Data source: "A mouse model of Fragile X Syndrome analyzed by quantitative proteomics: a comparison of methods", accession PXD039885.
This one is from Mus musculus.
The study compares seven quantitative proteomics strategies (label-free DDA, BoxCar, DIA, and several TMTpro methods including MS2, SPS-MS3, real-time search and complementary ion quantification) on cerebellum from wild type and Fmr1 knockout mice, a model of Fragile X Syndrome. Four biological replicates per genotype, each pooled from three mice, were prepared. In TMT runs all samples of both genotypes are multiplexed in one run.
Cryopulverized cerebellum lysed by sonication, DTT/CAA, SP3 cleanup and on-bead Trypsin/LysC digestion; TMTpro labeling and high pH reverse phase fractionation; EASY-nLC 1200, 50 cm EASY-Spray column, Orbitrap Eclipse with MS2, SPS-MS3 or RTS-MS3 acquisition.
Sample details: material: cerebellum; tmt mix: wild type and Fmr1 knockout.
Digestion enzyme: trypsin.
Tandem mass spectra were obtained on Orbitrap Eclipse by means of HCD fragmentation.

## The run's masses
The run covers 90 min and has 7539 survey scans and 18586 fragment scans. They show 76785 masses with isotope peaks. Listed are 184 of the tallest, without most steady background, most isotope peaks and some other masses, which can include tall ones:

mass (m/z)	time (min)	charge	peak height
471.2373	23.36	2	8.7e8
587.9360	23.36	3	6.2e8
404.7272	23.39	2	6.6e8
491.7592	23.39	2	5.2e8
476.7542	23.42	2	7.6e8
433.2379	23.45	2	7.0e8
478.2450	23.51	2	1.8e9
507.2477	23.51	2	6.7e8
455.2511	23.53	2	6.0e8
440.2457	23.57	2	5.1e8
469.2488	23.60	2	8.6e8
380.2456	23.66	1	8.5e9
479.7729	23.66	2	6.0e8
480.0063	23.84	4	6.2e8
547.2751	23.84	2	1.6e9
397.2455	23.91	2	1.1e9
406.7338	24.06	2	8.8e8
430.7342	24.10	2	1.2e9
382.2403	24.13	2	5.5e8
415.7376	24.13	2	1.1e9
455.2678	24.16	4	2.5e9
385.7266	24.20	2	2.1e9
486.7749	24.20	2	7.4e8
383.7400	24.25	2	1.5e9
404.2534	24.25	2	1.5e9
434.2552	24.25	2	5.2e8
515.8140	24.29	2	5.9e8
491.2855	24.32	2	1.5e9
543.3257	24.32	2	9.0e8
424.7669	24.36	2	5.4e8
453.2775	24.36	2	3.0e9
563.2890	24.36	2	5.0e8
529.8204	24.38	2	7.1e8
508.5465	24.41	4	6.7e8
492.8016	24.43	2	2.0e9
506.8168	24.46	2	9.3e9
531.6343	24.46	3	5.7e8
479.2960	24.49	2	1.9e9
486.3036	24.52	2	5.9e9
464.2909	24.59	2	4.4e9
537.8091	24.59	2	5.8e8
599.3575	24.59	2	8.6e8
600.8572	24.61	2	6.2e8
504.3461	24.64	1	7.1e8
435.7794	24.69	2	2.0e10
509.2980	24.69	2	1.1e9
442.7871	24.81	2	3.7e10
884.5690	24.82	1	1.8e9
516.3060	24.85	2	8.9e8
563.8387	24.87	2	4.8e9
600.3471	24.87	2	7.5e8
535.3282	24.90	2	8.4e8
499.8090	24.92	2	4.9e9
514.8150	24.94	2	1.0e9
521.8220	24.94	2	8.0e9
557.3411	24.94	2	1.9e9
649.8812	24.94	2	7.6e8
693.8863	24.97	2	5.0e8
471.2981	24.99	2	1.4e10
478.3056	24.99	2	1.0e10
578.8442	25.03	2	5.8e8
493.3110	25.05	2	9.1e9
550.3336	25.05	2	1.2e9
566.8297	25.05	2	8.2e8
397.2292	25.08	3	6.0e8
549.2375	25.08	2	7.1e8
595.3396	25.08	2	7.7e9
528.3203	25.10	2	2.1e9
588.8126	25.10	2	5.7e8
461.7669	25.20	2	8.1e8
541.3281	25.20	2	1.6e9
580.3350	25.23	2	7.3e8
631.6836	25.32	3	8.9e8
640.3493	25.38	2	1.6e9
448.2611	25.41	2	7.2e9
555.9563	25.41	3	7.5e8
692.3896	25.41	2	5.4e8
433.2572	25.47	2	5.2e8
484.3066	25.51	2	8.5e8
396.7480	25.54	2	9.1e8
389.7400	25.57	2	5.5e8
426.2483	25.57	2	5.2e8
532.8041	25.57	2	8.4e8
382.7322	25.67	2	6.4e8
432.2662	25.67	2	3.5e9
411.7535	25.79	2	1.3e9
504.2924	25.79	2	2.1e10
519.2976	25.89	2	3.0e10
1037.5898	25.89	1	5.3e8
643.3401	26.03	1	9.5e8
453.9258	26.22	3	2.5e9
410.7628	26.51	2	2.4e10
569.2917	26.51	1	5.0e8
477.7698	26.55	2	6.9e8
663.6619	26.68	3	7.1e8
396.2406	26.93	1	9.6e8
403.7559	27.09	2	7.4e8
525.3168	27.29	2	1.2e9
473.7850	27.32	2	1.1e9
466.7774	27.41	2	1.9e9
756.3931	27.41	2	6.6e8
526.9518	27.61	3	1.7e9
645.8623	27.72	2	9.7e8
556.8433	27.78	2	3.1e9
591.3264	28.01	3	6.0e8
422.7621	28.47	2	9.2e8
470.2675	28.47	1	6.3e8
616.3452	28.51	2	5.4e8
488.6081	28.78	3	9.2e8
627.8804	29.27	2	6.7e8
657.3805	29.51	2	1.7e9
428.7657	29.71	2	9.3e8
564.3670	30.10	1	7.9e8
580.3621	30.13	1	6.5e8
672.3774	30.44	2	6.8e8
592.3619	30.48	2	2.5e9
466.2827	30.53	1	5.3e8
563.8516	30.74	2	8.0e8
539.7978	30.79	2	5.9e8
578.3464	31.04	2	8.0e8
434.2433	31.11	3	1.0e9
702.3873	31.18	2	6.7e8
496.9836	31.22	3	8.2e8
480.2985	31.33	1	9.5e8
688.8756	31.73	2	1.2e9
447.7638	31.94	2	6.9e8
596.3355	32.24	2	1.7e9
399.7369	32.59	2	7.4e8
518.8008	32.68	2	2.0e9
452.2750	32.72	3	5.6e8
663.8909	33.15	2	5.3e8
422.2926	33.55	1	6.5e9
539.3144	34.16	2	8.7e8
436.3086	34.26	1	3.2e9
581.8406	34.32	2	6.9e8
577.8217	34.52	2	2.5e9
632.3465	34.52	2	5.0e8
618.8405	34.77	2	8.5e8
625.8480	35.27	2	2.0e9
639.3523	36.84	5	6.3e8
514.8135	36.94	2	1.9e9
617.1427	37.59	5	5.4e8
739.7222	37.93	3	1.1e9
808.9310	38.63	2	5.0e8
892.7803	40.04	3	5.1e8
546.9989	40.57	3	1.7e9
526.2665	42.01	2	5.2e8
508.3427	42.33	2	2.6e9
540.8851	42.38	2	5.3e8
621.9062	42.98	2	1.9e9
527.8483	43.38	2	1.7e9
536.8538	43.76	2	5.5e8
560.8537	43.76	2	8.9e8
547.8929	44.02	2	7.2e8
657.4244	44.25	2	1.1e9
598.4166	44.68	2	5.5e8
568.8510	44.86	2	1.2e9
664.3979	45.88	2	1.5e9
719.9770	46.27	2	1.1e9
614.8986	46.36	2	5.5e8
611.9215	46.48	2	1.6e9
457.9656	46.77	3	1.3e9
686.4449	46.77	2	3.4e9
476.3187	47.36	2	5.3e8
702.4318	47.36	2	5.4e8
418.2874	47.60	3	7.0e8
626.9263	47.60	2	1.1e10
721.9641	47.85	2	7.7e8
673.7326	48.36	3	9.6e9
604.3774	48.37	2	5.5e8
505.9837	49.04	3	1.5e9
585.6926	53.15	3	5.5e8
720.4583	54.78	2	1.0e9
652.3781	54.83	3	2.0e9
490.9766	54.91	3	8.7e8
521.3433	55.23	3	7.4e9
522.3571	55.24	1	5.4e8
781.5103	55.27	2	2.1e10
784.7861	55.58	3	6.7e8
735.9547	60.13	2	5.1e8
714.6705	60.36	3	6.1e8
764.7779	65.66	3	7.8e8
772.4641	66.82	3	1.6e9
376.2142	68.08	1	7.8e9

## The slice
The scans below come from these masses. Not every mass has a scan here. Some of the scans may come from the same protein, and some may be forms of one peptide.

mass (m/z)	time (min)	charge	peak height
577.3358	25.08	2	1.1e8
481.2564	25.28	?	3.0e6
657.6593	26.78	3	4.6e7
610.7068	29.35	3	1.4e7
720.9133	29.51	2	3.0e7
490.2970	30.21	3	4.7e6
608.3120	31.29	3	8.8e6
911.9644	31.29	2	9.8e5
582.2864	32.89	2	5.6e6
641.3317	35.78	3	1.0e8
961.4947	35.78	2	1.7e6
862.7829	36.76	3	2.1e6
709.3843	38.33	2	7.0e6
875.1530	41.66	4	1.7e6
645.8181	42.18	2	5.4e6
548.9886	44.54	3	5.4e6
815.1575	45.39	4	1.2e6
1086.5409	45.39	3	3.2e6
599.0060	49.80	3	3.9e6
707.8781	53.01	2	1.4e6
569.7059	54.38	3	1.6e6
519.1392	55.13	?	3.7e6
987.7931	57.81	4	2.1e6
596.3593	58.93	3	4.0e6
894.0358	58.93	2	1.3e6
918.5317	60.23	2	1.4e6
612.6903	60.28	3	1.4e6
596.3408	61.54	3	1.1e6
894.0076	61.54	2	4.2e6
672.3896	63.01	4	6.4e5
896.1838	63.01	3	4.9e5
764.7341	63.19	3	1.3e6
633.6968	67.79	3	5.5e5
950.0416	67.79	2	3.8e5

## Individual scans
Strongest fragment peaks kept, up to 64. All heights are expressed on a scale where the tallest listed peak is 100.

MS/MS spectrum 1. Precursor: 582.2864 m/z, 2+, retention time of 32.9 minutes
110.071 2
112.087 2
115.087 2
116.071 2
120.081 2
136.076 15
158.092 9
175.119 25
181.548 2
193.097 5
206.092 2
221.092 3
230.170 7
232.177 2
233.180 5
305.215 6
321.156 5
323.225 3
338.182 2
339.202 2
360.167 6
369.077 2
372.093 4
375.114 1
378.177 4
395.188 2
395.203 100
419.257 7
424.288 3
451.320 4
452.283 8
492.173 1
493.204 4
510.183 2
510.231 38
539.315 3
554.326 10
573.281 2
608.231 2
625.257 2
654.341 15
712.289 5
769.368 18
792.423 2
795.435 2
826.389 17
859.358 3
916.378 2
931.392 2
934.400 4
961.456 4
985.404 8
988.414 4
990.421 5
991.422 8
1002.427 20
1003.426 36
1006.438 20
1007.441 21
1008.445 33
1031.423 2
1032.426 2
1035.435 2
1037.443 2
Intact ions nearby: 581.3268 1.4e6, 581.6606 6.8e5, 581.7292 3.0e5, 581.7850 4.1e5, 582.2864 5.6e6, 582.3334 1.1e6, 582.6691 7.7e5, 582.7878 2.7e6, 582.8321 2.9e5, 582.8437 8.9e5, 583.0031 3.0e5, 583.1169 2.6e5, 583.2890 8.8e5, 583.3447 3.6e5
Potential peptides:
#1 (+304.21)-FSDDGYR (confidence 99%)
Peak assignments:
- 112.087: immonium R-NH3
- 120.081: immonium F
- 136.076: immonium Y
- 158.092: y1-NH3
- 175.119: y1
- 193.097: GY-CO internal
- 221.092: GY internal
- 305.215: whole tag
- 321.156: y2-NH3
- 338.182: y2
- 375.114: SDDG internal
- 378.177: y3-NH3
- 395.203: y3
- 424.288: a1
- 452.283: b1
- 493.204: y4-NH3
- 510.231: y4
- 539.315: b2
- 573.281: p-H2O 2+
- 608.231: y5-NH3
- 625.257: y5
- 654.341: b3
- 712.289: y6
- 769.368: b4
- 826.389: b5

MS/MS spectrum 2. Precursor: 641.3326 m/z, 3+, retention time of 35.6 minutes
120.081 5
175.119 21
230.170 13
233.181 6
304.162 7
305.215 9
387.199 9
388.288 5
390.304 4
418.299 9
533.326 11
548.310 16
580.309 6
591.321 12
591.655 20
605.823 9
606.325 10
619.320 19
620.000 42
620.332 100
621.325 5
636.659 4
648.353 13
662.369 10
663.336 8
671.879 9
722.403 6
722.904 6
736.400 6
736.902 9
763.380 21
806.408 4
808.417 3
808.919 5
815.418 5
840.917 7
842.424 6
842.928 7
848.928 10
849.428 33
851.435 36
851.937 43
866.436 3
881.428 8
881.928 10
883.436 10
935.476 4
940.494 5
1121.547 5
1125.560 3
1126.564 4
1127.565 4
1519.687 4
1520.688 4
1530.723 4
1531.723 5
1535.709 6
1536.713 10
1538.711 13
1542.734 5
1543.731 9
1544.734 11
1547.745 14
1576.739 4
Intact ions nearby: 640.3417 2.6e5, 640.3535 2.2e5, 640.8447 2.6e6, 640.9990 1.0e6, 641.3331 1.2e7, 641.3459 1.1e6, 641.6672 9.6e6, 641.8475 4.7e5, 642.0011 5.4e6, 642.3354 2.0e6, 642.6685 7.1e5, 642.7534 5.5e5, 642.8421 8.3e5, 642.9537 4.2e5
Potential peptides:
#1 (+304.21)-LDDDFK(+304.21)EM(+15.99)ER (confidence 99%)
Peak assignments:
- 120.081: immonium F
- 175.119: y1
- 304.162: y2
- 305.215: whole tag
- 387.199: y3-CH4SO
- 390.304: a1
- 418.299: b1
- 533.326: b2
- 548.310: y6-CH4SO 2+
- 580.309: y6 2+
- 620.000: p-CH4SO 3+
- 648.353: b3
- 671.879: b6 2+
- 736.400: b7 2+
- 736.902: b7 2+ isotope
- 763.380: b4

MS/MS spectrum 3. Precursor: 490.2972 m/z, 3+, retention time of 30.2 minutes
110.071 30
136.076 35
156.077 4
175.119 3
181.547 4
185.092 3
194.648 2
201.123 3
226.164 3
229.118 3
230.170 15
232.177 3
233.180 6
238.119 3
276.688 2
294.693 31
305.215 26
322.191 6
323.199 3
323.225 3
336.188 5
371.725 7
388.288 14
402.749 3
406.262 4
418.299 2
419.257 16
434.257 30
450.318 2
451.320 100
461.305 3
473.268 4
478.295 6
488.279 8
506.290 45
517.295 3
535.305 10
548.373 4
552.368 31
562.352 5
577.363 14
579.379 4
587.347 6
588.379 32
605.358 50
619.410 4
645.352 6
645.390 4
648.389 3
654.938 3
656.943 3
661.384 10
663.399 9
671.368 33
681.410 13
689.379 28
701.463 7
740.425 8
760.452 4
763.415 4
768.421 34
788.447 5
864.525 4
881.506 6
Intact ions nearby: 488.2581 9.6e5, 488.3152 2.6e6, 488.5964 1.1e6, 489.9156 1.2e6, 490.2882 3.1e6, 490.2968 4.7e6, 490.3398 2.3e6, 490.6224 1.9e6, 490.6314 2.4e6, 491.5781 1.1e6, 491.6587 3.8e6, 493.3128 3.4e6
Potential peptides:
#1 (+304.21)-NSVYIHK(+304.21) (confidence 99%)
Peak assignments:
- 110.071: immonium H
- 136.076: immonium Y
- 226.164: y1 2+
- 294.693: y2 2+
- 305.215: whole tag
- 419.257: b1
- 451.320: y1
- 478.295: a2
- 488.279: b2-H2O
- 506.290: b2
- 577.363: a3
- 587.347: b3-H2O
- 588.379: y2
- 605.358: b3
- 701.463: y3
- 740.425: a4
- 768.421: b4
- 864.525: y4
- 881.506: b5

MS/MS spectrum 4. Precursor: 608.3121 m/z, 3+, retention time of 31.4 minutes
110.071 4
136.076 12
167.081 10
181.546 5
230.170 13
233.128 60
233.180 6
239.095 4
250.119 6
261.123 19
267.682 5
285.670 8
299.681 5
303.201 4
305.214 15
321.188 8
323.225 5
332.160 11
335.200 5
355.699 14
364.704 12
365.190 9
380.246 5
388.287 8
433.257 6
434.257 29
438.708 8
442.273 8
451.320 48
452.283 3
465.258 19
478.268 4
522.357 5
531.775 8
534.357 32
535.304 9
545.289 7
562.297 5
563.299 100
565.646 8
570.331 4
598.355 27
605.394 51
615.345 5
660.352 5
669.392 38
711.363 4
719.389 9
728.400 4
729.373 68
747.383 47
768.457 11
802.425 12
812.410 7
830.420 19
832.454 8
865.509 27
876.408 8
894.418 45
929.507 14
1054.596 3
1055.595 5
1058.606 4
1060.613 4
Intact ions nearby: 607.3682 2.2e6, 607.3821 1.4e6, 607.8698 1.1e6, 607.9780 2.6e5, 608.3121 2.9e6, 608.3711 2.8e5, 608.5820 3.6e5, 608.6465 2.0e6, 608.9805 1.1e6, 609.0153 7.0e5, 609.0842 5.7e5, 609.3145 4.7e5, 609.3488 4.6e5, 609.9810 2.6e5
Potential peptides:
#1 (+304.21)-EEPSM(+15.99)PYAM(+15.99)K(+304.21) (confidence 99%)
Peak assignments:
- 136.076: immonium Y
- 233.128: PY-CO internal
- 261.123: PY internal
- 267.682: y2-CH4SO 2+
- 299.681: y2 2+
- 303.201: y3-CH4SO 2+
- 305.214: whole tag
- 332.160: PYA internal
- 335.200: y3 2+
- 433.257: y5-CH4SO 2+
- 434.257: b1
- 451.320: y1
- 465.258: y5 2+
- 534.357: y2-CH4SO
- 535.304: a2
- 545.289: b2-H2O
- 563.299: b2
- 598.355: y2
- 605.394: y3-CH4SO
- 660.352: b3
- 669.392: y3
- 719.389: a4
- 729.373: b4-H2O
- 747.383: b4
- 768.457: y4-CH4SO
- 830.420: b5-CH4SO
- 832.454: y4
- 865.509: y5-CH4SO
- 876.408: b5-H2O
- 894.418: b5
- 929.507: y5

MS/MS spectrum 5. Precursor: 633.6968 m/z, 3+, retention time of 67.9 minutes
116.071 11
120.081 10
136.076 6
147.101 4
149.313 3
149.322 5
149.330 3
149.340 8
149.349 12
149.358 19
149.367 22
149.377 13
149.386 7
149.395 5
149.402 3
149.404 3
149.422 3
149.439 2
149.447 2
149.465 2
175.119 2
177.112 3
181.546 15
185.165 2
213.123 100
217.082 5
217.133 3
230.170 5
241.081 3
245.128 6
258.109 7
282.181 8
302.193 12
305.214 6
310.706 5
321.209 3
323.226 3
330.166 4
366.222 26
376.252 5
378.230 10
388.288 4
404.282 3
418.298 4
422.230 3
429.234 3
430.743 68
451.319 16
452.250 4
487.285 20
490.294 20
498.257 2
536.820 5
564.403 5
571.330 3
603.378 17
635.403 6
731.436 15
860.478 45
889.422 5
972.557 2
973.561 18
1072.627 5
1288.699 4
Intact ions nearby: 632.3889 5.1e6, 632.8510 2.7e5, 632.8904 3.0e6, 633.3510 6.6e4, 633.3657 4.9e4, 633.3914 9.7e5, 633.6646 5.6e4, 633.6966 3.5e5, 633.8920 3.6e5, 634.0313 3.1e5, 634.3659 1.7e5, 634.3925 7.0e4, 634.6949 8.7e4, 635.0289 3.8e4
Potential peptides:
#1 (+304.21)-ANLQELVSELVSVPP (confidence 99%)
Peak assignments:
- 116.071: y1
- 213.123: y2
- 305.214: whole tag
- 330.166: SEL internal
- 376.252: b1
- 429.234: ELVS internal
- 490.294: b2
- 603.378: b3
- 731.436: b4
- 860.478: b5
- 973.561: b6
- 1072.627: b7
- 1288.699: b9

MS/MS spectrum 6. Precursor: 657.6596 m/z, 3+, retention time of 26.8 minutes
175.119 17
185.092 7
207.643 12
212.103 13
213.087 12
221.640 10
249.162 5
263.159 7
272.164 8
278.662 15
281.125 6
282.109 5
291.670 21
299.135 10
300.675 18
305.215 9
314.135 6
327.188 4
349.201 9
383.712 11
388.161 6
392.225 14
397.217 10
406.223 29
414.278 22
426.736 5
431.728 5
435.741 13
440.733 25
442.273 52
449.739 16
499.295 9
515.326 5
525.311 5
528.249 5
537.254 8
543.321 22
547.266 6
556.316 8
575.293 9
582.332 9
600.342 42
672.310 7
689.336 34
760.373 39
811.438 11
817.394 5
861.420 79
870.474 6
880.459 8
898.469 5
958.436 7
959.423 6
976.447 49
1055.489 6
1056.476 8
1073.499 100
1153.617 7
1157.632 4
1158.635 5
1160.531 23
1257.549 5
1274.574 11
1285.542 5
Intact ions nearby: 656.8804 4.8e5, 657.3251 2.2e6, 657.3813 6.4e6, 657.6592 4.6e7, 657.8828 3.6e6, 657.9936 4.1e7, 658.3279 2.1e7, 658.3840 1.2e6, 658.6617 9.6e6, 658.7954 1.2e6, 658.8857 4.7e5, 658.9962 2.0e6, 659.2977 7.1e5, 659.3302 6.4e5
Potential peptides:
#1 (+304.21)-HTGPNSPDTAND(-18.01)GFVR (confidence 80%)
Peak assignments:
- 175.119: y1
- 185.092: SP internal
- 212.103: PN internal
- 213.087: PD internal
- 221.640: b1 2+
- 263.159: b2-H2O 2+
- 272.164: b2 2+
- 281.125: PNS-H2O internal
- 291.670: b3-H2O 2+
- 299.135: PNS internal
- 300.675: b3 2+
- 305.215: whole tag
- 314.135: PDT internal
- 349.201: b4 2+
- 397.217: b5-H2O 2+
- 406.223: b5 2+
- 414.278: a1
- 440.733: b6-H2O 2+
- 442.273: b1
- 449.739: b6 2+
- 515.326: a2
- 525.311: b2-H2O
- 528.249: y10-H2O 2+
- 537.254: y10 2+
- 543.321: b2
- 547.266: b8-NH3 2+
- 575.293: y5
- 582.332: b3-H2O
- 600.342: b3
- 672.310: y6-NH3
- 689.336: y6
- 760.373: y7
- 811.438: b5
- 861.420: y8
- 870.474: a6
- 880.459: b6-H2O
- 898.469: b6
- 958.436: y9-H2O
- 959.423: y9-NH3
- 976.447: y9
- 1055.489: y10-H2O
- 1056.476: y10-NH3
- 1073.499: y10
- 1160.531: y11
- 1257.549: y12-NH3
- 1274.574: y12

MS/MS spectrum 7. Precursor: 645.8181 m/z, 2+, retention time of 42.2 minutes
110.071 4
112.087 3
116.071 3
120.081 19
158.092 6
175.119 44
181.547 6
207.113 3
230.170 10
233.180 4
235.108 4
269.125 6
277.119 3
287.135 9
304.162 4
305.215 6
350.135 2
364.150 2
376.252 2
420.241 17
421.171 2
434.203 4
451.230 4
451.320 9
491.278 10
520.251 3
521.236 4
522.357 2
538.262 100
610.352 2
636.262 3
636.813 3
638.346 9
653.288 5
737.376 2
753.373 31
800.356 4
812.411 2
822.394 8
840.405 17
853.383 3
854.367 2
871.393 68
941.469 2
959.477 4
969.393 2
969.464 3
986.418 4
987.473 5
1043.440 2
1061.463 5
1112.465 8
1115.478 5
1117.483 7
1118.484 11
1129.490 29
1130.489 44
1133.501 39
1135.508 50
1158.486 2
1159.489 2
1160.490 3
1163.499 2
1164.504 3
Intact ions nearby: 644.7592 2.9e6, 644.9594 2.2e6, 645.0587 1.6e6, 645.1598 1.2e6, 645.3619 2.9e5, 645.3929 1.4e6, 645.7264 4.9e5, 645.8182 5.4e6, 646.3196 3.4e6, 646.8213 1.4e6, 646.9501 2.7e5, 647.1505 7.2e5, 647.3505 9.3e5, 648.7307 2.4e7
Potential peptides:
#1 (+304.21)-DAFDSFER (confidence 99%)
Peak assignments:
- 112.087: immonium R-NH3
- 120.081: immonium F
- 158.092: y1-NH3
- 175.119: y1
- 207.113: SF-CO internal
- 235.108: SF internal
- 277.119: FE internal
- 287.135: y2-NH3
- 304.162: y2
- 305.215: whole tag
- 350.135: FDS internal
- 364.150: SFE internal
- 420.241: b1
- 421.171: AFDS internal
- 434.203: y3-NH3
- 451.230: y3
- 491.278: b2
- 520.251: y4-H2O
- 521.236: y4-NH3
- 538.262: y4
- 610.352: a3
- 636.262: y5-NH3
- 636.813: p-H2O 2+
- 638.346: b3
- 653.288: y5
- 753.373: b4
- 800.356: y6
- 812.411: a5
- 822.394: b5-H2O
- 840.405: b5
- 853.383: y7-H2O
- 854.367: y7-NH3
- 871.393: y7
- 959.477: a6
- 969.464: b6-H2O
- 987.473: b6

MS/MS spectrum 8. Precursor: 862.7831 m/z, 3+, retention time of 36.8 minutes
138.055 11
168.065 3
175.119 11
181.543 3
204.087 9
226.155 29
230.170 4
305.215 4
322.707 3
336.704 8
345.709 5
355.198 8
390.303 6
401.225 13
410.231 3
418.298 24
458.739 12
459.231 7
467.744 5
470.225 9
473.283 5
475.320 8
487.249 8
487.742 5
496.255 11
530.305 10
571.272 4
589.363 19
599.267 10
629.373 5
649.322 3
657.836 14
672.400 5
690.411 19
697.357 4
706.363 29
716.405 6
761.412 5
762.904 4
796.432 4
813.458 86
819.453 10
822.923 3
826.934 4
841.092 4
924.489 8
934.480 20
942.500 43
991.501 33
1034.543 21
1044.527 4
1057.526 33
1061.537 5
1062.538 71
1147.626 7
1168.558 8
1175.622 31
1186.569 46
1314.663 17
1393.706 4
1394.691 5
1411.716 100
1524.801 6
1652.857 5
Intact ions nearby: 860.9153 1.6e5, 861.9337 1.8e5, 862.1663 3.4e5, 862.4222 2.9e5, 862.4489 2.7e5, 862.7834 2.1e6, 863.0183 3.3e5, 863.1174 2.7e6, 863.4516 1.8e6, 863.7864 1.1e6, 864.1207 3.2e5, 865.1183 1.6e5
Potential peptides:
#1 IGNTEDGALPK(+304.21)EDEPSVGQVAR (confidence 90%)
Peak assignments:
- 175.119: y1
- 305.215: whole tag
- 473.283: y4
- 530.305: y5
- 629.373: y6
- 716.405: y7
- 796.432: y8-NH3
- 813.458: y8
- 822.923: b13 2+
- 924.489: y9-H2O
- 942.500: y9
- 1057.526: y10
- 1168.558: y11-H2O
- 1186.569: y11

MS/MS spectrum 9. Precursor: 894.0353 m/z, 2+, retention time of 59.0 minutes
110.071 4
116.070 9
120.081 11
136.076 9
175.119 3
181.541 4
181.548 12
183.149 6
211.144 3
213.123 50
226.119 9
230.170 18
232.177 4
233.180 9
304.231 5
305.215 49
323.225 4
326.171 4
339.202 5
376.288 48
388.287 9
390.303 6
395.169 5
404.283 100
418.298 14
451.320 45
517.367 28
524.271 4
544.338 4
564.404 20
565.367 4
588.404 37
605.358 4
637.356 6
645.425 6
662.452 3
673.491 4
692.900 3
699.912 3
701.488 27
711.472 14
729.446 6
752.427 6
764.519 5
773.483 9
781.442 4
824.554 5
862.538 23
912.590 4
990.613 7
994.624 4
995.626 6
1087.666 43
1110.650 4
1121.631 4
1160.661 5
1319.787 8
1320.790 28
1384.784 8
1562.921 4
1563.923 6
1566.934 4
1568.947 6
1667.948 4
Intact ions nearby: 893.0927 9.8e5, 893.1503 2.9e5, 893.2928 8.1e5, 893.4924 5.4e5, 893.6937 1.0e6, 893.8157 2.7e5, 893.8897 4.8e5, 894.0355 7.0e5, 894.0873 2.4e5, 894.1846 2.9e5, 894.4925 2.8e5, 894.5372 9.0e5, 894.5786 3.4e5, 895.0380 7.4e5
Potential peptides:
#1 (+304.21)-VPLDM(+15.99)SLFLK(+304.21) (confidence 95%)
Peak assignments:
- 120.081: immonium F
- 305.215: whole tag
- 326.171: PLD internal
- 376.288: a1
- 404.283: b1
- 451.320: y1
- 564.404: y2
- 711.472: y3
- 729.446: b4
- 824.554: y4
- 994.624: y6-CH4SO
- 1319.787: y9-CH4SO

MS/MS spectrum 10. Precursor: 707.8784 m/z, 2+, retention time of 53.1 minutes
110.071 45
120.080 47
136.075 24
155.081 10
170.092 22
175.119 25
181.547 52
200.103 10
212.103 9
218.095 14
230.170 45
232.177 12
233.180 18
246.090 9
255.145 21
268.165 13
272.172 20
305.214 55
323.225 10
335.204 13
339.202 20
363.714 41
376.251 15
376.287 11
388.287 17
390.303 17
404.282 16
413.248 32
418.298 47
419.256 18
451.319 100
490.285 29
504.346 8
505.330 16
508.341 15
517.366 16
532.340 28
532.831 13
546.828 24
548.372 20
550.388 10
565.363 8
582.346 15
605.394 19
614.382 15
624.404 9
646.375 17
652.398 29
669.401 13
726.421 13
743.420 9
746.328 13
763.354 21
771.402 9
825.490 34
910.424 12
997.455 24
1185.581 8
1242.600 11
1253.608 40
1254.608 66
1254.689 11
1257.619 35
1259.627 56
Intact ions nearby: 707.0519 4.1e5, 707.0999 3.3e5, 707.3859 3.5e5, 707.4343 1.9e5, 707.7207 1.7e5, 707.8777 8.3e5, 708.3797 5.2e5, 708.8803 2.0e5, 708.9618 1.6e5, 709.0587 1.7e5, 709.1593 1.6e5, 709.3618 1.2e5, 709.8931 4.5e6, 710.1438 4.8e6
Potential peptides:
#1 (+304.21)-LSFPFSC(+57.02)PR (confidence 99%)
Peak assignments:
- 120.080: immonium F
- 175.119: y1
- 255.145: y2-NH3
- 272.172: y2
- 305.214: whole tag
- 390.303: a1
- 418.298: b1
- 505.330: b2
- 624.404: a3
- 652.398: b3
- 746.328: y6-NH3
- 763.354: y6
- 910.424: y7
- 997.455: y8

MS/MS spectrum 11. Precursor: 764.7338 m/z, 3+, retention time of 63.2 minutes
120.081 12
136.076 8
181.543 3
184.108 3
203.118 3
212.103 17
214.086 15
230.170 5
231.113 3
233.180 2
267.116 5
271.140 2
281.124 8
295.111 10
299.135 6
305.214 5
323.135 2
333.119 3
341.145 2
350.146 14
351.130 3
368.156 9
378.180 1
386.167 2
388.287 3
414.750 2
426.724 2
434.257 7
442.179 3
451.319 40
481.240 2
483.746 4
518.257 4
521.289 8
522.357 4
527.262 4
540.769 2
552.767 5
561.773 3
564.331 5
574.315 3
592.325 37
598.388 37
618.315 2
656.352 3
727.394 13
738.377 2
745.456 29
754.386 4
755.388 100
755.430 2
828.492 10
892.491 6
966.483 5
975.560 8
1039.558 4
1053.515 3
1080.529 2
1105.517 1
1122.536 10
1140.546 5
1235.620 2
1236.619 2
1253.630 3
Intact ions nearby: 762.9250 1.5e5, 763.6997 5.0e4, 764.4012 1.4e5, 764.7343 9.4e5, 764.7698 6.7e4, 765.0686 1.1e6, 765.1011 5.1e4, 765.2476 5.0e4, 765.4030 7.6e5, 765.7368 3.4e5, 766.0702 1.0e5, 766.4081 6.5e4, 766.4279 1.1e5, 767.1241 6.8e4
Potential peptides:
#1 (+304.21)-ESAYPNSSLFM(+15.99)FFK(+304.21) (confidence 99%)
Peak assignments:
- 120.081: immonium F
- 136.076: immonium Y
- 184.108: PN-CO internal
- 212.103: PN internal
- 267.116: FM(+15.99)-CO internal
- 281.124: PNS-H2O internal
- 295.111: FM(+15.99) internal
- 299.135: PNS internal
- 305.214: whole tag
- 386.167: PNSS internal
- 434.257: b1
- 442.179: FM(+15.99)F internal
- 451.319: y1
- 521.289: b2
- 564.331: a3
- 574.315: b3-H2O
- 592.325: b3
- 598.388: y2
- 727.394: a4
- 745.456: y3
- 755.388: b4
- 828.492: y4-CH4SO
- 892.491: y4
- 966.483: b6
- 975.560: y5-CH4SO
- 1039.558: y5
- 1053.515: b7
- 1122.536: b8-H2O
- 1140.546: b8
- 1235.620: b9-H2O
- 1236.619: b9-H2O isotope
- 1253.630: b9

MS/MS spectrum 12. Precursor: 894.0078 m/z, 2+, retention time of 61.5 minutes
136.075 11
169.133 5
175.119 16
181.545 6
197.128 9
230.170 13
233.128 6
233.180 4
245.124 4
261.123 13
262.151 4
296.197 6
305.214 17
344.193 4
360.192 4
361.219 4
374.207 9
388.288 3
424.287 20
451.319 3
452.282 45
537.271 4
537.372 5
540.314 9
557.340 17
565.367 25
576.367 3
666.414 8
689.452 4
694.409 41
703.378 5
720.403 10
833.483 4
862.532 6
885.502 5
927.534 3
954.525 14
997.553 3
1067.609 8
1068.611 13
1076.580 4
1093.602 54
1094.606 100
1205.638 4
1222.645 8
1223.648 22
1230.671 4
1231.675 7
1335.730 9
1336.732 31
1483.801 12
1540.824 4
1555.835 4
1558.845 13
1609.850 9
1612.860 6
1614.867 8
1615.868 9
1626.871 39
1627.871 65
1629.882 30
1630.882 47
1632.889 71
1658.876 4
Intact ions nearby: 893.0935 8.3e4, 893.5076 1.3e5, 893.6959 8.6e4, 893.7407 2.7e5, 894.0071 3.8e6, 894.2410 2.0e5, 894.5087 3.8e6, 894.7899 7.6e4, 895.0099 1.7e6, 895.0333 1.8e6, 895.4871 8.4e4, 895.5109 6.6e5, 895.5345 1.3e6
Potential peptides:
#1 (+304.21)-FLEPYIYPVVSR (confidence 99%)
Peak assignments:
- 136.075: immonium Y
- 175.119: y1
- 245.124: y2-NH3
- 262.151: y2
- 296.197: PVV internal
- 305.214: whole tag
- 344.193: y3-NH3
- 360.192: YPV internal
- 361.219: y3
- 374.207: PYI internal
- 424.287: a1
- 452.282: b1
- 537.271: PYIY internal
- 537.372: a2
- 540.314: y5-NH3
- 557.340: y5
- 565.367: b2
- 666.414: a3
- 694.409: b3
- 703.378: y6-NH3
- 720.403: y6
- 833.483: y7
- 954.525: b5
- 1067.609: b6
- 1076.580: y9-NH3
- 1093.602: y9
- 1222.645: y10
- 1230.671: b7
- 1335.730: y11

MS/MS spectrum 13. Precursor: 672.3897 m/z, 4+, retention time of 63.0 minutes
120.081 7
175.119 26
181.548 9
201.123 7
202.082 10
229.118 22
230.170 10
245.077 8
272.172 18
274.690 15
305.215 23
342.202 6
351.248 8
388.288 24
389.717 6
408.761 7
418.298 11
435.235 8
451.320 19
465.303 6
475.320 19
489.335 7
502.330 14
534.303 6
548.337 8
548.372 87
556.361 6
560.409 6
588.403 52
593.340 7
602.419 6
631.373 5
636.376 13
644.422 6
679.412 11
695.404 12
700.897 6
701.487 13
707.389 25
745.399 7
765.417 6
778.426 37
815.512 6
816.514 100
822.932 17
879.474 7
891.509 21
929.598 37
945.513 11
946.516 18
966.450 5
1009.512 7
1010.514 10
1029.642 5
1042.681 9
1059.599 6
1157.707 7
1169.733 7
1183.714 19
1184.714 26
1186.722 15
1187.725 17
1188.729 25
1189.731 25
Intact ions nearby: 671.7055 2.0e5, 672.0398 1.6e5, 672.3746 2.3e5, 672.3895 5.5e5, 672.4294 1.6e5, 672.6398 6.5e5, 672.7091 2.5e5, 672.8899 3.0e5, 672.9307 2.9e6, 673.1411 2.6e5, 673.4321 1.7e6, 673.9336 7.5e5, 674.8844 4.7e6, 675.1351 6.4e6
Potential peptides:
#1 (+304.21)-LGILDLLDEEC(+57.02)K(+304.21)MPK(+304.21) (confidence 99%)
Peak assignments:
- 201.123: LD-CO internal
- 229.118: LD internal
- 245.077: DE internal
- 274.690: y2 2+
- 305.215: whole tag
- 342.202: ILD internal
- 418.298: b1
- 451.320: y1
- 475.320: b2
- 548.372: y2
- 556.361: y4 2+
- 560.409: a3
- 588.403: b3
- 593.340: C(+57.02)K(+304.21) internal
- 636.376: y5 2+
- 679.412: y3
- 700.897: y6 2+
- 701.487: b4
- 765.417: y7 2+
- 816.514: b5
- 822.932: y8 2+
- 879.474: y9 2+
- 929.598: b6
- 1042.681: b7
- 1157.707: b8
Looks chimeric with: (+304.21)-SLSDALISLQM(+15.99)VYPR, 3+, precursor 671.71. Ions: y1 175.119, y2 272.172, y3 435.235, y4 534.303, b4 707.389, b5 778.426, b6 891.509, y8 1009.512

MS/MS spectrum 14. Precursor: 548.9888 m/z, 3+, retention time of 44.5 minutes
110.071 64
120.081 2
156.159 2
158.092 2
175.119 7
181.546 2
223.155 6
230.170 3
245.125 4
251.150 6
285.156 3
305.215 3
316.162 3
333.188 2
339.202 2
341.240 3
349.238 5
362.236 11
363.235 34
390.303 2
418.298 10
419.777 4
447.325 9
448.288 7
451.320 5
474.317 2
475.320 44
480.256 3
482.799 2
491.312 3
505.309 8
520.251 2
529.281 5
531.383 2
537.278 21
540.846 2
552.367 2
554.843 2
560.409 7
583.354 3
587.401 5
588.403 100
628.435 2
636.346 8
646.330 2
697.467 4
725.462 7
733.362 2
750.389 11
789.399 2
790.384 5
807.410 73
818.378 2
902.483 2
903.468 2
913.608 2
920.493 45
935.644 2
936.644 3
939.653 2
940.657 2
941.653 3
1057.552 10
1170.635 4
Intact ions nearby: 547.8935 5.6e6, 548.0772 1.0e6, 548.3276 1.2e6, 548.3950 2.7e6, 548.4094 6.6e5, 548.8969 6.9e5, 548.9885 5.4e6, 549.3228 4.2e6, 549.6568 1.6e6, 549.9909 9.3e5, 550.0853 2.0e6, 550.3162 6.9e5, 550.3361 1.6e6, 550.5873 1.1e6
Potential peptides:
#1 (+304.21)-GILHLGNVGFASR (confidence 99%)
Peak assignments:
- 110.071: immonium H
- 120.081: immonium F
- 158.092: y1-NH3
- 175.119: y1
- 223.155: LH-CO internal
- 245.125: y2-NH3
- 251.150: LH internal
- 285.156: LGN internal
- 305.215: whole tag
- 316.162: y3-NH3
- 333.188: y3
- 362.236: b1
- 363.235: b4 2+
- 419.777: b5 2+
- 447.325: a2
- 448.288: b6 2+
- 475.320: b2
- 480.256: y4
- 505.309: b7 2+
- 520.251: y5-NH3
- 529.281: y10 2+
- 537.278: y5
- 554.843: b8 2+
- 560.409: a3
- 583.354: b9 2+
- 588.403: b3
- 636.346: y6
- 697.467: a4
- 725.462: b4
- 733.362: y7-NH3
- 750.389: y7
- 789.399: y8-H2O
- 790.384: y8-NH3
- 807.410: y8
- 902.483: y9-H2O
- 903.468: y9-NH3
- 920.493: y9
- 1057.552: y10
- 1170.635: y11

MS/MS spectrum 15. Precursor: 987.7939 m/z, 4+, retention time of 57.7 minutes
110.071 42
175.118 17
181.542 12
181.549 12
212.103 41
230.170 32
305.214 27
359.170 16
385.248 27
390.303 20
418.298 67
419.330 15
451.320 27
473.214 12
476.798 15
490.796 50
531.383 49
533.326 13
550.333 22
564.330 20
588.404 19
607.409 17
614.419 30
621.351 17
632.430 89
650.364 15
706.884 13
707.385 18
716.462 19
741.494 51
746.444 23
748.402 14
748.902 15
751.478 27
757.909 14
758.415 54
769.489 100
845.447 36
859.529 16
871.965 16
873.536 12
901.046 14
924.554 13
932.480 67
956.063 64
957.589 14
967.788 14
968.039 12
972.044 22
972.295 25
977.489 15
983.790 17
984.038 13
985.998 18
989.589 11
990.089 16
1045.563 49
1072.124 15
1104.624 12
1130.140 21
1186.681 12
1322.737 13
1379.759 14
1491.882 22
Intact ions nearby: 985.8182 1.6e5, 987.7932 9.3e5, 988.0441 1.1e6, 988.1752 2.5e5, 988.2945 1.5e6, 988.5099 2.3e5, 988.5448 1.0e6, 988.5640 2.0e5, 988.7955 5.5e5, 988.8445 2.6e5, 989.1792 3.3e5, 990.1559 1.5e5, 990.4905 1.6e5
Potential peptides: no confident match

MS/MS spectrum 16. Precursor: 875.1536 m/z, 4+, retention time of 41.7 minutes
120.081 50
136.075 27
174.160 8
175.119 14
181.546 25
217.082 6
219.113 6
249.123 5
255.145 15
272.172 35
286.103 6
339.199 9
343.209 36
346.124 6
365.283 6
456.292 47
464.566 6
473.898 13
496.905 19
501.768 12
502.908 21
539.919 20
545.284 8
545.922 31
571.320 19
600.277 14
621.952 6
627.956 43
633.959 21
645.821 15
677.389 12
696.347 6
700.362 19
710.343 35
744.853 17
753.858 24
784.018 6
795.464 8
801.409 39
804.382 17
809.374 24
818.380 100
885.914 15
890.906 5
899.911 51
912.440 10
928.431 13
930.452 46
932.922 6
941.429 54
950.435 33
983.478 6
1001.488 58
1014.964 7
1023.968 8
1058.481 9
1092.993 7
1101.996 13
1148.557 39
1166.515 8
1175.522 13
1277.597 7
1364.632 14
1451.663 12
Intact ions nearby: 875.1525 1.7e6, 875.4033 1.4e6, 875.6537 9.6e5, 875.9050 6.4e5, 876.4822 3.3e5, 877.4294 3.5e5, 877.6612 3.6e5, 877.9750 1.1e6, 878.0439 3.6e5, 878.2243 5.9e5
Potential peptides:
#1 (+304.21)-RTDSTHSSNESEYTFSSEFAETEDIAPR (confidence 99%)
Peak assignments:
- 120.081: immonium F
- 136.075: immonium Y
- 175.119: y1
- 217.082: TD internal
- 219.113: FA internal
- 249.123: TF internal
- 255.145: y2-NH3
- 272.172: y2
- 339.199: b3 2+
- 343.209: y3
- 346.124: ESE internal
- 456.292: y4
- 473.898: b10 3+
- 501.768: b6 2+
- 502.908: b11 3+
- 545.284: b7 2+
- 545.922: b12 3+
- 571.320: y5
- 600.277: b13 3+
- 633.959: b14 3+
- 645.821: b9 2+
- 677.389: b3
- 700.362: y6
- 710.343: b10 2+
- 744.853: b11-H2O 2+
- 753.858: b11 2+
- 784.018: b18 3+
- 801.409: y7
- 809.374: b12-H2O 2+
- 818.380: b12 2+
- 890.906: b13-H2O 2+
- 899.911: b13 2+
- 912.440: y8-H2O
- 930.452: y8
- 941.429: b14-H2O 2+
- 950.435: b14 2+
- 983.478: y9-H2O
- 1001.488: y9
- 1014.964: b15-H2O 2+
- 1023.968: b15 2+
- 1058.481: b16-H2O 2+
- 1101.996: b17-H2O 2+
- 1148.557: y10
- 1166.515: b18-H2O 2+
- 1175.522: b18 2+
- 1277.597: y11
- 1364.632: y12
- 1451.663: y13

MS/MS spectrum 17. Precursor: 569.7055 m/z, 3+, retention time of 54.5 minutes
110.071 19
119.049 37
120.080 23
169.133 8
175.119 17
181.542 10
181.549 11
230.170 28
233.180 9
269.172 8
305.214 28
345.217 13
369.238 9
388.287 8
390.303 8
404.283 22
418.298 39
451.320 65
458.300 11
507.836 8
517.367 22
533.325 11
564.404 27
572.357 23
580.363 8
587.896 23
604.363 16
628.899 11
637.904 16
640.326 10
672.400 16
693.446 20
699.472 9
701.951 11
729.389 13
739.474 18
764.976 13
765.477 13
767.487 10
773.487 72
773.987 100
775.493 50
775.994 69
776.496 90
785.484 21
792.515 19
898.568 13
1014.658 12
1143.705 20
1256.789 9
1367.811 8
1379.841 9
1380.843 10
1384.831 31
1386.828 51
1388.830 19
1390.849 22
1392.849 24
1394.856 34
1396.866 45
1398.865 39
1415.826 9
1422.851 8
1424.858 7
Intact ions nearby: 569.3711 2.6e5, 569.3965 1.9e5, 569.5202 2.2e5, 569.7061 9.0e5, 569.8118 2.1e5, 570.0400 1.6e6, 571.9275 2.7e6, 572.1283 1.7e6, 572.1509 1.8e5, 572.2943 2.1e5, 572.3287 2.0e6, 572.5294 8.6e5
Potential peptides:
#1 (+304.21)-IDRLIVELK(+304.21) (confidence 99%)
Peak assignments:
- 305.214: whole tag
- 345.217: b3 2+
- 390.303: a1
- 418.298: b1
- 451.320: y1
- 458.300: b5 2+
- 507.836: b6 2+
- 533.325: b2
- 564.404: y2
- 572.357: b7 2+
- 587.896: y7 2+
- 628.899: b8 2+
- 672.400: b3-NH3
- 693.446: y3
- 775.493: y4-NH3
- 785.484: b4-NH3
- 792.515: y4
- 898.568: b5-NH3
- 1014.658: b6
- 1143.705: b7
- 1256.789: b8

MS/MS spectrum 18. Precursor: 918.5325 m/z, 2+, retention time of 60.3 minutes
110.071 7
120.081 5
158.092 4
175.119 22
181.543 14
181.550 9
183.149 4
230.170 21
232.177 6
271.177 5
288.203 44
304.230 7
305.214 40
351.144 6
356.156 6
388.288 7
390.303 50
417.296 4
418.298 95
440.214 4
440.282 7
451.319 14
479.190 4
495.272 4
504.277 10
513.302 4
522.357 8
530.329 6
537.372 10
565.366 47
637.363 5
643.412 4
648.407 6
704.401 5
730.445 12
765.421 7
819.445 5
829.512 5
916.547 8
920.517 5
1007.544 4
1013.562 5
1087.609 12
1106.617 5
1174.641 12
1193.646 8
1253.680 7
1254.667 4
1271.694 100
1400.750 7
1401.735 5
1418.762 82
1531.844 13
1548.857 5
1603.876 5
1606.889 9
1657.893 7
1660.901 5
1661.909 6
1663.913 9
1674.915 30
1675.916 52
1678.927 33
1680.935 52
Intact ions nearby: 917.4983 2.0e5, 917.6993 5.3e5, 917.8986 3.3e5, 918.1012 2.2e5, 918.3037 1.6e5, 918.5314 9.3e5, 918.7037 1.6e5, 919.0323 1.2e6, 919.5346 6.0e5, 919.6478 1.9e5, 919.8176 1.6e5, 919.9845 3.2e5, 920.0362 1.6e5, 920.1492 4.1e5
Potential peptides:
#1 (+304.21)-IFPSGNSVSILELR (confidence 99%)
Peak assignments:
- 120.081: immonium F
- 158.092: y1-NH3
- 175.119: y1
- 271.177: y2-NH3
- 288.203: y2
- 305.214: whole tag
- 356.156: PSGN internal
- 390.303: a1
- 418.298: b1
- 513.302: y4-NH3
- 530.329: y4
- 537.372: a2
- 565.366: b2
- 643.412: y5
- 730.445: y6
- 829.512: y7
- 916.547: y8
- 920.517: b6
- 1007.544: b7
- 1013.562: y9-NH3
- 1087.609: y10
- 1106.617: b8
- 1174.641: y11
- 1193.646: b9
- 1253.680: y12-H2O
- 1254.667: y12-NH3
- 1271.694: y12
- 1400.750: y13-H2O
- 1401.735: y13-NH3
- 1418.762: y13
- 1531.844: b12-NH3
- 1548.857: b12

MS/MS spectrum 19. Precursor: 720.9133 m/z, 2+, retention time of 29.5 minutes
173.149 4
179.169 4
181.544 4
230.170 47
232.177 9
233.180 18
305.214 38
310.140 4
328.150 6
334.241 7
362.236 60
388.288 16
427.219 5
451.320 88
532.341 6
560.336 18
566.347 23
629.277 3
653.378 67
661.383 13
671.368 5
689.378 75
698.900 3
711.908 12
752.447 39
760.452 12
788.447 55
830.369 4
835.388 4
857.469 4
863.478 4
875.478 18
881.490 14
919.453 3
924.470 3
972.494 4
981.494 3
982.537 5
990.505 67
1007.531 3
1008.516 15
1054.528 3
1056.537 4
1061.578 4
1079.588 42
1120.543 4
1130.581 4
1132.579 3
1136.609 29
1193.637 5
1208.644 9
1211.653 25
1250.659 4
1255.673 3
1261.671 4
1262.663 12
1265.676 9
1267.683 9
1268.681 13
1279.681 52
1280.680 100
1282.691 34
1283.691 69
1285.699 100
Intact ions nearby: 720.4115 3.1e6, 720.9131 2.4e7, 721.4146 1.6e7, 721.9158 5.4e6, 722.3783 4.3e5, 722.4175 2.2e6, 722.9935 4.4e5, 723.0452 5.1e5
Potential peptides:
#1 (+304.21)-GPTEVSDK(+304.21) (confidence 99%)
Peak assignments:
- 305.214: whole tag
- 310.140: PTE-H2O internal
- 328.150: PTE internal
- 334.241: a1
- 362.236: b1
- 427.219: PTEV internal
- 451.320: y1
- 532.341: a3
- 560.336: b3
- 566.347: y2
- 629.277: PTEVSD internal
- 653.378: y3
- 661.383: a4
- 671.368: b4-H2O
- 689.378: b4
- 711.908: p-H2O 2+
- 752.447: y4
- 760.452: a5
- 788.447: b5
- 857.469: b6-H2O
- 863.478: y5-H2O
- 875.478: b6
- 881.490: y5
- 972.494: b7-H2O
- 982.537: y6
- 990.505: b7
- 1061.578: y7-H2O
- 1079.588: y7

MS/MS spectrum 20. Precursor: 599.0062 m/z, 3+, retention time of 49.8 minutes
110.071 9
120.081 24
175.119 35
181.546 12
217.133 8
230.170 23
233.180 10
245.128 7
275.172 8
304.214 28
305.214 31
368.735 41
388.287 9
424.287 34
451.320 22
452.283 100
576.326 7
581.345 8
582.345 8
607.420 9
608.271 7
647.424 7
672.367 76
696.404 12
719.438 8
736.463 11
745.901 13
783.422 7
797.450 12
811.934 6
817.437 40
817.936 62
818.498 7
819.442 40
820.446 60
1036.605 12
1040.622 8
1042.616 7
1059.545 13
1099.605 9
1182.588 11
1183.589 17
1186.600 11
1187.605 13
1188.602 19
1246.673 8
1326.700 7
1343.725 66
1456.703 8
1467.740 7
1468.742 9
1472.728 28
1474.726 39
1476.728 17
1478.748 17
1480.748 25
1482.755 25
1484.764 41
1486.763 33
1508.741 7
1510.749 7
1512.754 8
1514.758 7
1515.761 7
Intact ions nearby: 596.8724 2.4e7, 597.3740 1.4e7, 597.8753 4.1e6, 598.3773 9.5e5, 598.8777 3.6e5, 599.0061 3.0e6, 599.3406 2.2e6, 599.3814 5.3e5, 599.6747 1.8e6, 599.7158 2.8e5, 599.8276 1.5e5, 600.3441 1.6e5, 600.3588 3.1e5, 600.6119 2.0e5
Potential peptides:
#1 (+304.21)-FPFTFDEK(+304.21)R (confidence 99%)
Peak assignments:
- 120.081: immonium F
- 175.119: y1
- 304.214: y2 2+
- 305.214: whole tag
- 368.735: y3 2+
- 424.287: a1
- 452.283: b1
- 607.420: y2
- 608.271: PFTFD internal
- 672.367: y8 2+
- 696.404: b3
- 719.438: y3-NH3
- 736.463: y3
- 797.450: b4
- 1059.545: b6
- 1099.605: y6
- 1246.673: y7
- 1326.700: y8-NH3
- 1343.725: y8

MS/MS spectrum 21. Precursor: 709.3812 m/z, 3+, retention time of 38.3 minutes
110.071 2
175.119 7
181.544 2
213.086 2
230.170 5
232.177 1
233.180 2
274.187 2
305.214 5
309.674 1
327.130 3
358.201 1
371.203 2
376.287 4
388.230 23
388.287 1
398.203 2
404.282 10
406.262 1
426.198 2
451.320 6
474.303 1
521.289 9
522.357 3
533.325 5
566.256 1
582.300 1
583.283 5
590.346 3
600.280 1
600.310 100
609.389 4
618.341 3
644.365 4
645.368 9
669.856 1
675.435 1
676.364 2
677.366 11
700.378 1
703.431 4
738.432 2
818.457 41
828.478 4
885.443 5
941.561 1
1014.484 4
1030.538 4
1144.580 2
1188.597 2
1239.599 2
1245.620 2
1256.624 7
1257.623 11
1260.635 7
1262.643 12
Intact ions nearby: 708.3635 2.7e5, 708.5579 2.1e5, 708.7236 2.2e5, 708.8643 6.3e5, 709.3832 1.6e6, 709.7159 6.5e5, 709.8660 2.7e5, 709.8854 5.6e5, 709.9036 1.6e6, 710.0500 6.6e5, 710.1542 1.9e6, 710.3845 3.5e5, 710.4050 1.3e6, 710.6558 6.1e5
Potential peptides:
#1 (+304.21)-TDPPIIEGNM(+15.99)ESAK(+304.21) (confidence 90%)
Peak assignments:
- 305.214: whole tag
- 406.262: b1
- 451.320: y1
- 521.289: b2
- 522.357: y2
- 590.346: a3
- 609.389: y3
- 618.341: b3
- 738.432: y4
- 828.478: b5
- 941.561: b6
Looks chimeric with: (+304.21)-VEGLDPDNVR, 2+, precursor 709.38. Ions: y1 175.119, y2 274.187, y3 388.230, b2 533.325, y5 600.310, b4 703.431, b5 818.457, y8 885.443, y9 1014.484, b7 1030.538, b8 1144.580

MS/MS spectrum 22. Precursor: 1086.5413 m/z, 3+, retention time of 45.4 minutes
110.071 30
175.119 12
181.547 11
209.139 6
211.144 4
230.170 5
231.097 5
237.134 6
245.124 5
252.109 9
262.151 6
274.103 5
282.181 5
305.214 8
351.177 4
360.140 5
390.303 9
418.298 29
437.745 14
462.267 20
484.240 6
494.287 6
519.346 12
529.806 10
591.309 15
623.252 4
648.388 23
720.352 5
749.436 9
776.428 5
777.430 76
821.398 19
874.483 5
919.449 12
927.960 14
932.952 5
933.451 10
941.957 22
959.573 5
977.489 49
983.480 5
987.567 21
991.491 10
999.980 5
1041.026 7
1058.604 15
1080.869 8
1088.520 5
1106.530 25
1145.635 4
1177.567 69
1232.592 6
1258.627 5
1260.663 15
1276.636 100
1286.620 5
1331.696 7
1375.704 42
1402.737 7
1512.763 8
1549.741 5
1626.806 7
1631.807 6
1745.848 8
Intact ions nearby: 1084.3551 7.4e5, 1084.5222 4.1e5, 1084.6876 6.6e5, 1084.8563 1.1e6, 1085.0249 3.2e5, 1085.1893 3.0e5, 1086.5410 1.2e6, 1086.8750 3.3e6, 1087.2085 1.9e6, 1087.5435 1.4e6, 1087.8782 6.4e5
Potential peptides:
#1 (+304.21)-LTEEPLASDAANDNHVVAEGVTEESLSR (confidence 99%)
Peak assignments:
- 110.071: immonium H
- 175.119: y1
- 209.139: HV-CO internal
- 211.144: PL internal
- 231.097: TE internal
- 237.134: HV internal
- 245.124: y2-NH3
- 252.109: NH internal
- 262.151: y2
- 274.103: ASD internal
- 282.181: PLA internal
- 305.214: whole tag
- 351.177: NHV internal
- 360.140: TEE internal
- 390.303: a1
- 418.298: b1
- 462.267: y4
- 484.240: PLASD internal
- 519.346: b2
- 591.309: y5
- 648.388: b3
- 720.352: y6
- 749.436: a4
- 777.430: b4
- 821.398: y7
- 874.483: b5
- 932.952: b15-H2O 2+
- 933.451: b15-NH3 2+
- 941.957: b15 2+
- 959.573: a6
- 977.489: y9
- 987.567: b6
- 991.491: b16 2+
- 1041.026: b17 2+
- 1058.604: b7
- 1080.869: p-NH3 3+
- 1088.520: y10-H2O
- 1106.530: y10
- 1145.635: b8
- 1177.567: y11
- 1232.592: y24-NH3 2+
- 1258.627: y12-H2O
- 1260.663: b9
- 1276.636: y12
- 1331.696: b10
- 1375.704: y13
- 1402.737: b11
- 1512.763: y14
- 1626.806: y15
- 1631.807: b13
- 1745.848: b14

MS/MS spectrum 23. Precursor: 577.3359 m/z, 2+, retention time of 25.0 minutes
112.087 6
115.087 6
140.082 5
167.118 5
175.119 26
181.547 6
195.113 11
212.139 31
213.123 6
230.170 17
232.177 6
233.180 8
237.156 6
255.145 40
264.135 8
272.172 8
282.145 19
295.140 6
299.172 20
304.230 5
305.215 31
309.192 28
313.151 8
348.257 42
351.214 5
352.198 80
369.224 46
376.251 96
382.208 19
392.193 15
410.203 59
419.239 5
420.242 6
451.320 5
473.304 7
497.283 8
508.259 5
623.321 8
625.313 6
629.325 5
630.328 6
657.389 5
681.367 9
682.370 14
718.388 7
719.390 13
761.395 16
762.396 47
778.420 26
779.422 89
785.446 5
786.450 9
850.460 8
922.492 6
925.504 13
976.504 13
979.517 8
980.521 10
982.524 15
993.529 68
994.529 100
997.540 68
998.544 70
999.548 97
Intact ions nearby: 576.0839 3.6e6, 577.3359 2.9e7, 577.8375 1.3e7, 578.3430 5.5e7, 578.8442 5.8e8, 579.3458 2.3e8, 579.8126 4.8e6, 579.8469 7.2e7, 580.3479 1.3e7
Potential peptides:
#1 (+304.21)-APPSQPPR (confidence 99%)
Peak assignments:
- 112.087: immonium R-NH3
- 175.119: y1
- 255.145: y2-NH3
- 264.135: PPS-H2O internal
- 272.172: y2
- 282.145: PPS internal
- 295.140: PSQ-H2O internal
- 305.215: whole tag
- 313.151: PSQ internal
- 348.257: a1
- 351.214: y3-H2O
- 352.198: y3-NH3
- 369.224: y3
- 376.251: b1
- 410.203: PPSQ internal
- 473.304: b2
- 497.283: y4
- 657.389: b4
- 681.367: y6
- 761.395: y7-NH3
- 778.420: y7
- 785.446: b5

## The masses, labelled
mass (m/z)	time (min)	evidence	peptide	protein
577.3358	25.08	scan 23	(+304.21)-APPSQPPR	Cntn1
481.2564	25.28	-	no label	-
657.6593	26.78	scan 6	(+304.21)-HTGPNSPDTAND(-18.01)GFVR (uncertain)	Hnrnph1 (or a close relative), if the peptide is right
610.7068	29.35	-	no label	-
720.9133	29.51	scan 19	(+304.21)-GPTEVSDK(+304.21)	UPF0729 protein C18orf32 homolog (Q91WE4)
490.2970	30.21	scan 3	(+304.21)-NSVYIHK(+304.21)	Plekhd1
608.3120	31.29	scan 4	(+304.21)-EEPSM(+15.99)PYAM(+15.99)K(+304.21)	Plekhd1
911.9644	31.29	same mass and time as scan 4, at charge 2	(+304.21)-EEPSM(+15.99)PYAM(+15.99)K(+304.21)	Plekhd1
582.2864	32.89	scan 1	(+304.21)-FSDDGYR	Fzd7
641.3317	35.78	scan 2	(+304.21)-LDDDFK(+304.21)EM(+15.99)ER	Sh3gl2
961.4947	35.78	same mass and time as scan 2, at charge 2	(+304.21)-LDDDFK(+304.21)EM(+15.99)ER	Sh3gl2
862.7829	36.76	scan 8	IGNTEDGALPK(+304.21)EDEPSVGQVAR	Ube2o
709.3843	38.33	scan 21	(+304.21)-TDPPIIEGNM(+15.99)ESAK(+304.21)	Cntn1
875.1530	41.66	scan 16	(+304.21)-RTDSTHSSNESEYTFSSEFAETEDIAPR	Myo5a
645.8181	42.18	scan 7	(+304.21)-DAFDSFER	Ttc39c
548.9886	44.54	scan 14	(+304.21)-GILHLGNVGFASR	Myo5a
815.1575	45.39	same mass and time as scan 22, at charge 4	(+304.21)-LTEEPLASDAANDNHVVAEGVTEESLSR	Ttc39c
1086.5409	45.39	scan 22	(+304.21)-LTEEPLASDAANDNHVVAEGVTEESLSR	Ttc39c
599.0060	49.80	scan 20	(+304.21)-FPFTFDEK(+304.21)R	Myo5a
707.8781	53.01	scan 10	(+304.21)-LSFPFSC(+57.02)PR	Fzd7
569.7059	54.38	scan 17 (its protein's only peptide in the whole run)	(+304.21)-IDRLIVELK(+304.21)	Efl1 (rests on one peptide)
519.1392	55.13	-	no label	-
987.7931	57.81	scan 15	no label	-
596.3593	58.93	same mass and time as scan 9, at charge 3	(+304.21)-VPLDM(+15.99)SLFLK(+304.21)	Myo5a
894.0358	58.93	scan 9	(+304.21)-VPLDM(+15.99)SLFLK(+304.21)	Myo5a
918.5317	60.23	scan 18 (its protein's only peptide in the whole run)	(+304.21)-IFPSGNSVSILELR	Tenm1 (rests on one peptide)
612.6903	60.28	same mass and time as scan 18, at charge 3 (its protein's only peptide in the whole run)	(+304.21)-IFPSGNSVSILELR	Tenm1 (rests on one peptide)
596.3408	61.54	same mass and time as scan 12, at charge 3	(+304.21)-FLEPYIYPVVSR	UPF0729 protein C18orf32 homolog (Q91WE4)
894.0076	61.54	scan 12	(+304.21)-FLEPYIYPVVSR	UPF0729 protein C18orf32 homolog (Q91WE4)
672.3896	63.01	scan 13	(+304.21)-LGILDLLDEEC(+57.02)K(+304.21)MPK(+304.21)	Myo5a
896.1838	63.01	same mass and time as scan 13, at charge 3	(+304.21)-LGILDLLDEEC(+57.02)K(+304.21)MPK(+304.21)	Myo5a
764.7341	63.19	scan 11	(+304.21)-ESAYPNSSLFM(+15.99)FFK(+304.21)	Ttc39c
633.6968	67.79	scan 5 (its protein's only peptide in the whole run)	(+304.21)-ANLQELVSELVSVPP	Slc41a3 (rests on one peptide)
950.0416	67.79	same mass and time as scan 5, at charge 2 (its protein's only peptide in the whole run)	(+304.21)-ANLQELVSELVSVPP	Slc41a3 (rests on one peptide)

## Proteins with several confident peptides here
- Scans 1 and 10: 2 peptides of Frizzled-7 (Fzd7, Q61090). These scans cover residues 202-210 and 317-323 of its 572 residues.
- Scans 3 and 4: 2 peptides of Pleckstrin homology domain-containing family D member 1 (Plekhd1, B2RPU2). These scans cover residues 95-104 and 422-428 of its 505 residues.
- Scans 7, 11 and 22: 3 peptides of Tetratricopeptide repeat protein 39C (Ttc39c, Q8VE09). These scans cover residues 184-211, 305-318 and 368-375 of its 580 residues.
- Scans 9, 13, 14, 16 and 20: 5 peptides of Unconventional myosin-Va (Myo5a, Q99104). These scans cover residues 331-343, 503-517, 668-676, 1112-1139 and 1148-1157 of its 1853 residues.
- Scans 12 and 19: 2 peptides of UPF0729 protein C18orf32 homolog (Q91WE4). These scans cover residues 19-30 and 62-69 of its 72 residues.
- Scans 21 and 23: 2 peptides of Contactin-1 (Cntn1, P12960). These scans cover residues 656-669 and 905-912 of its 1020 residues.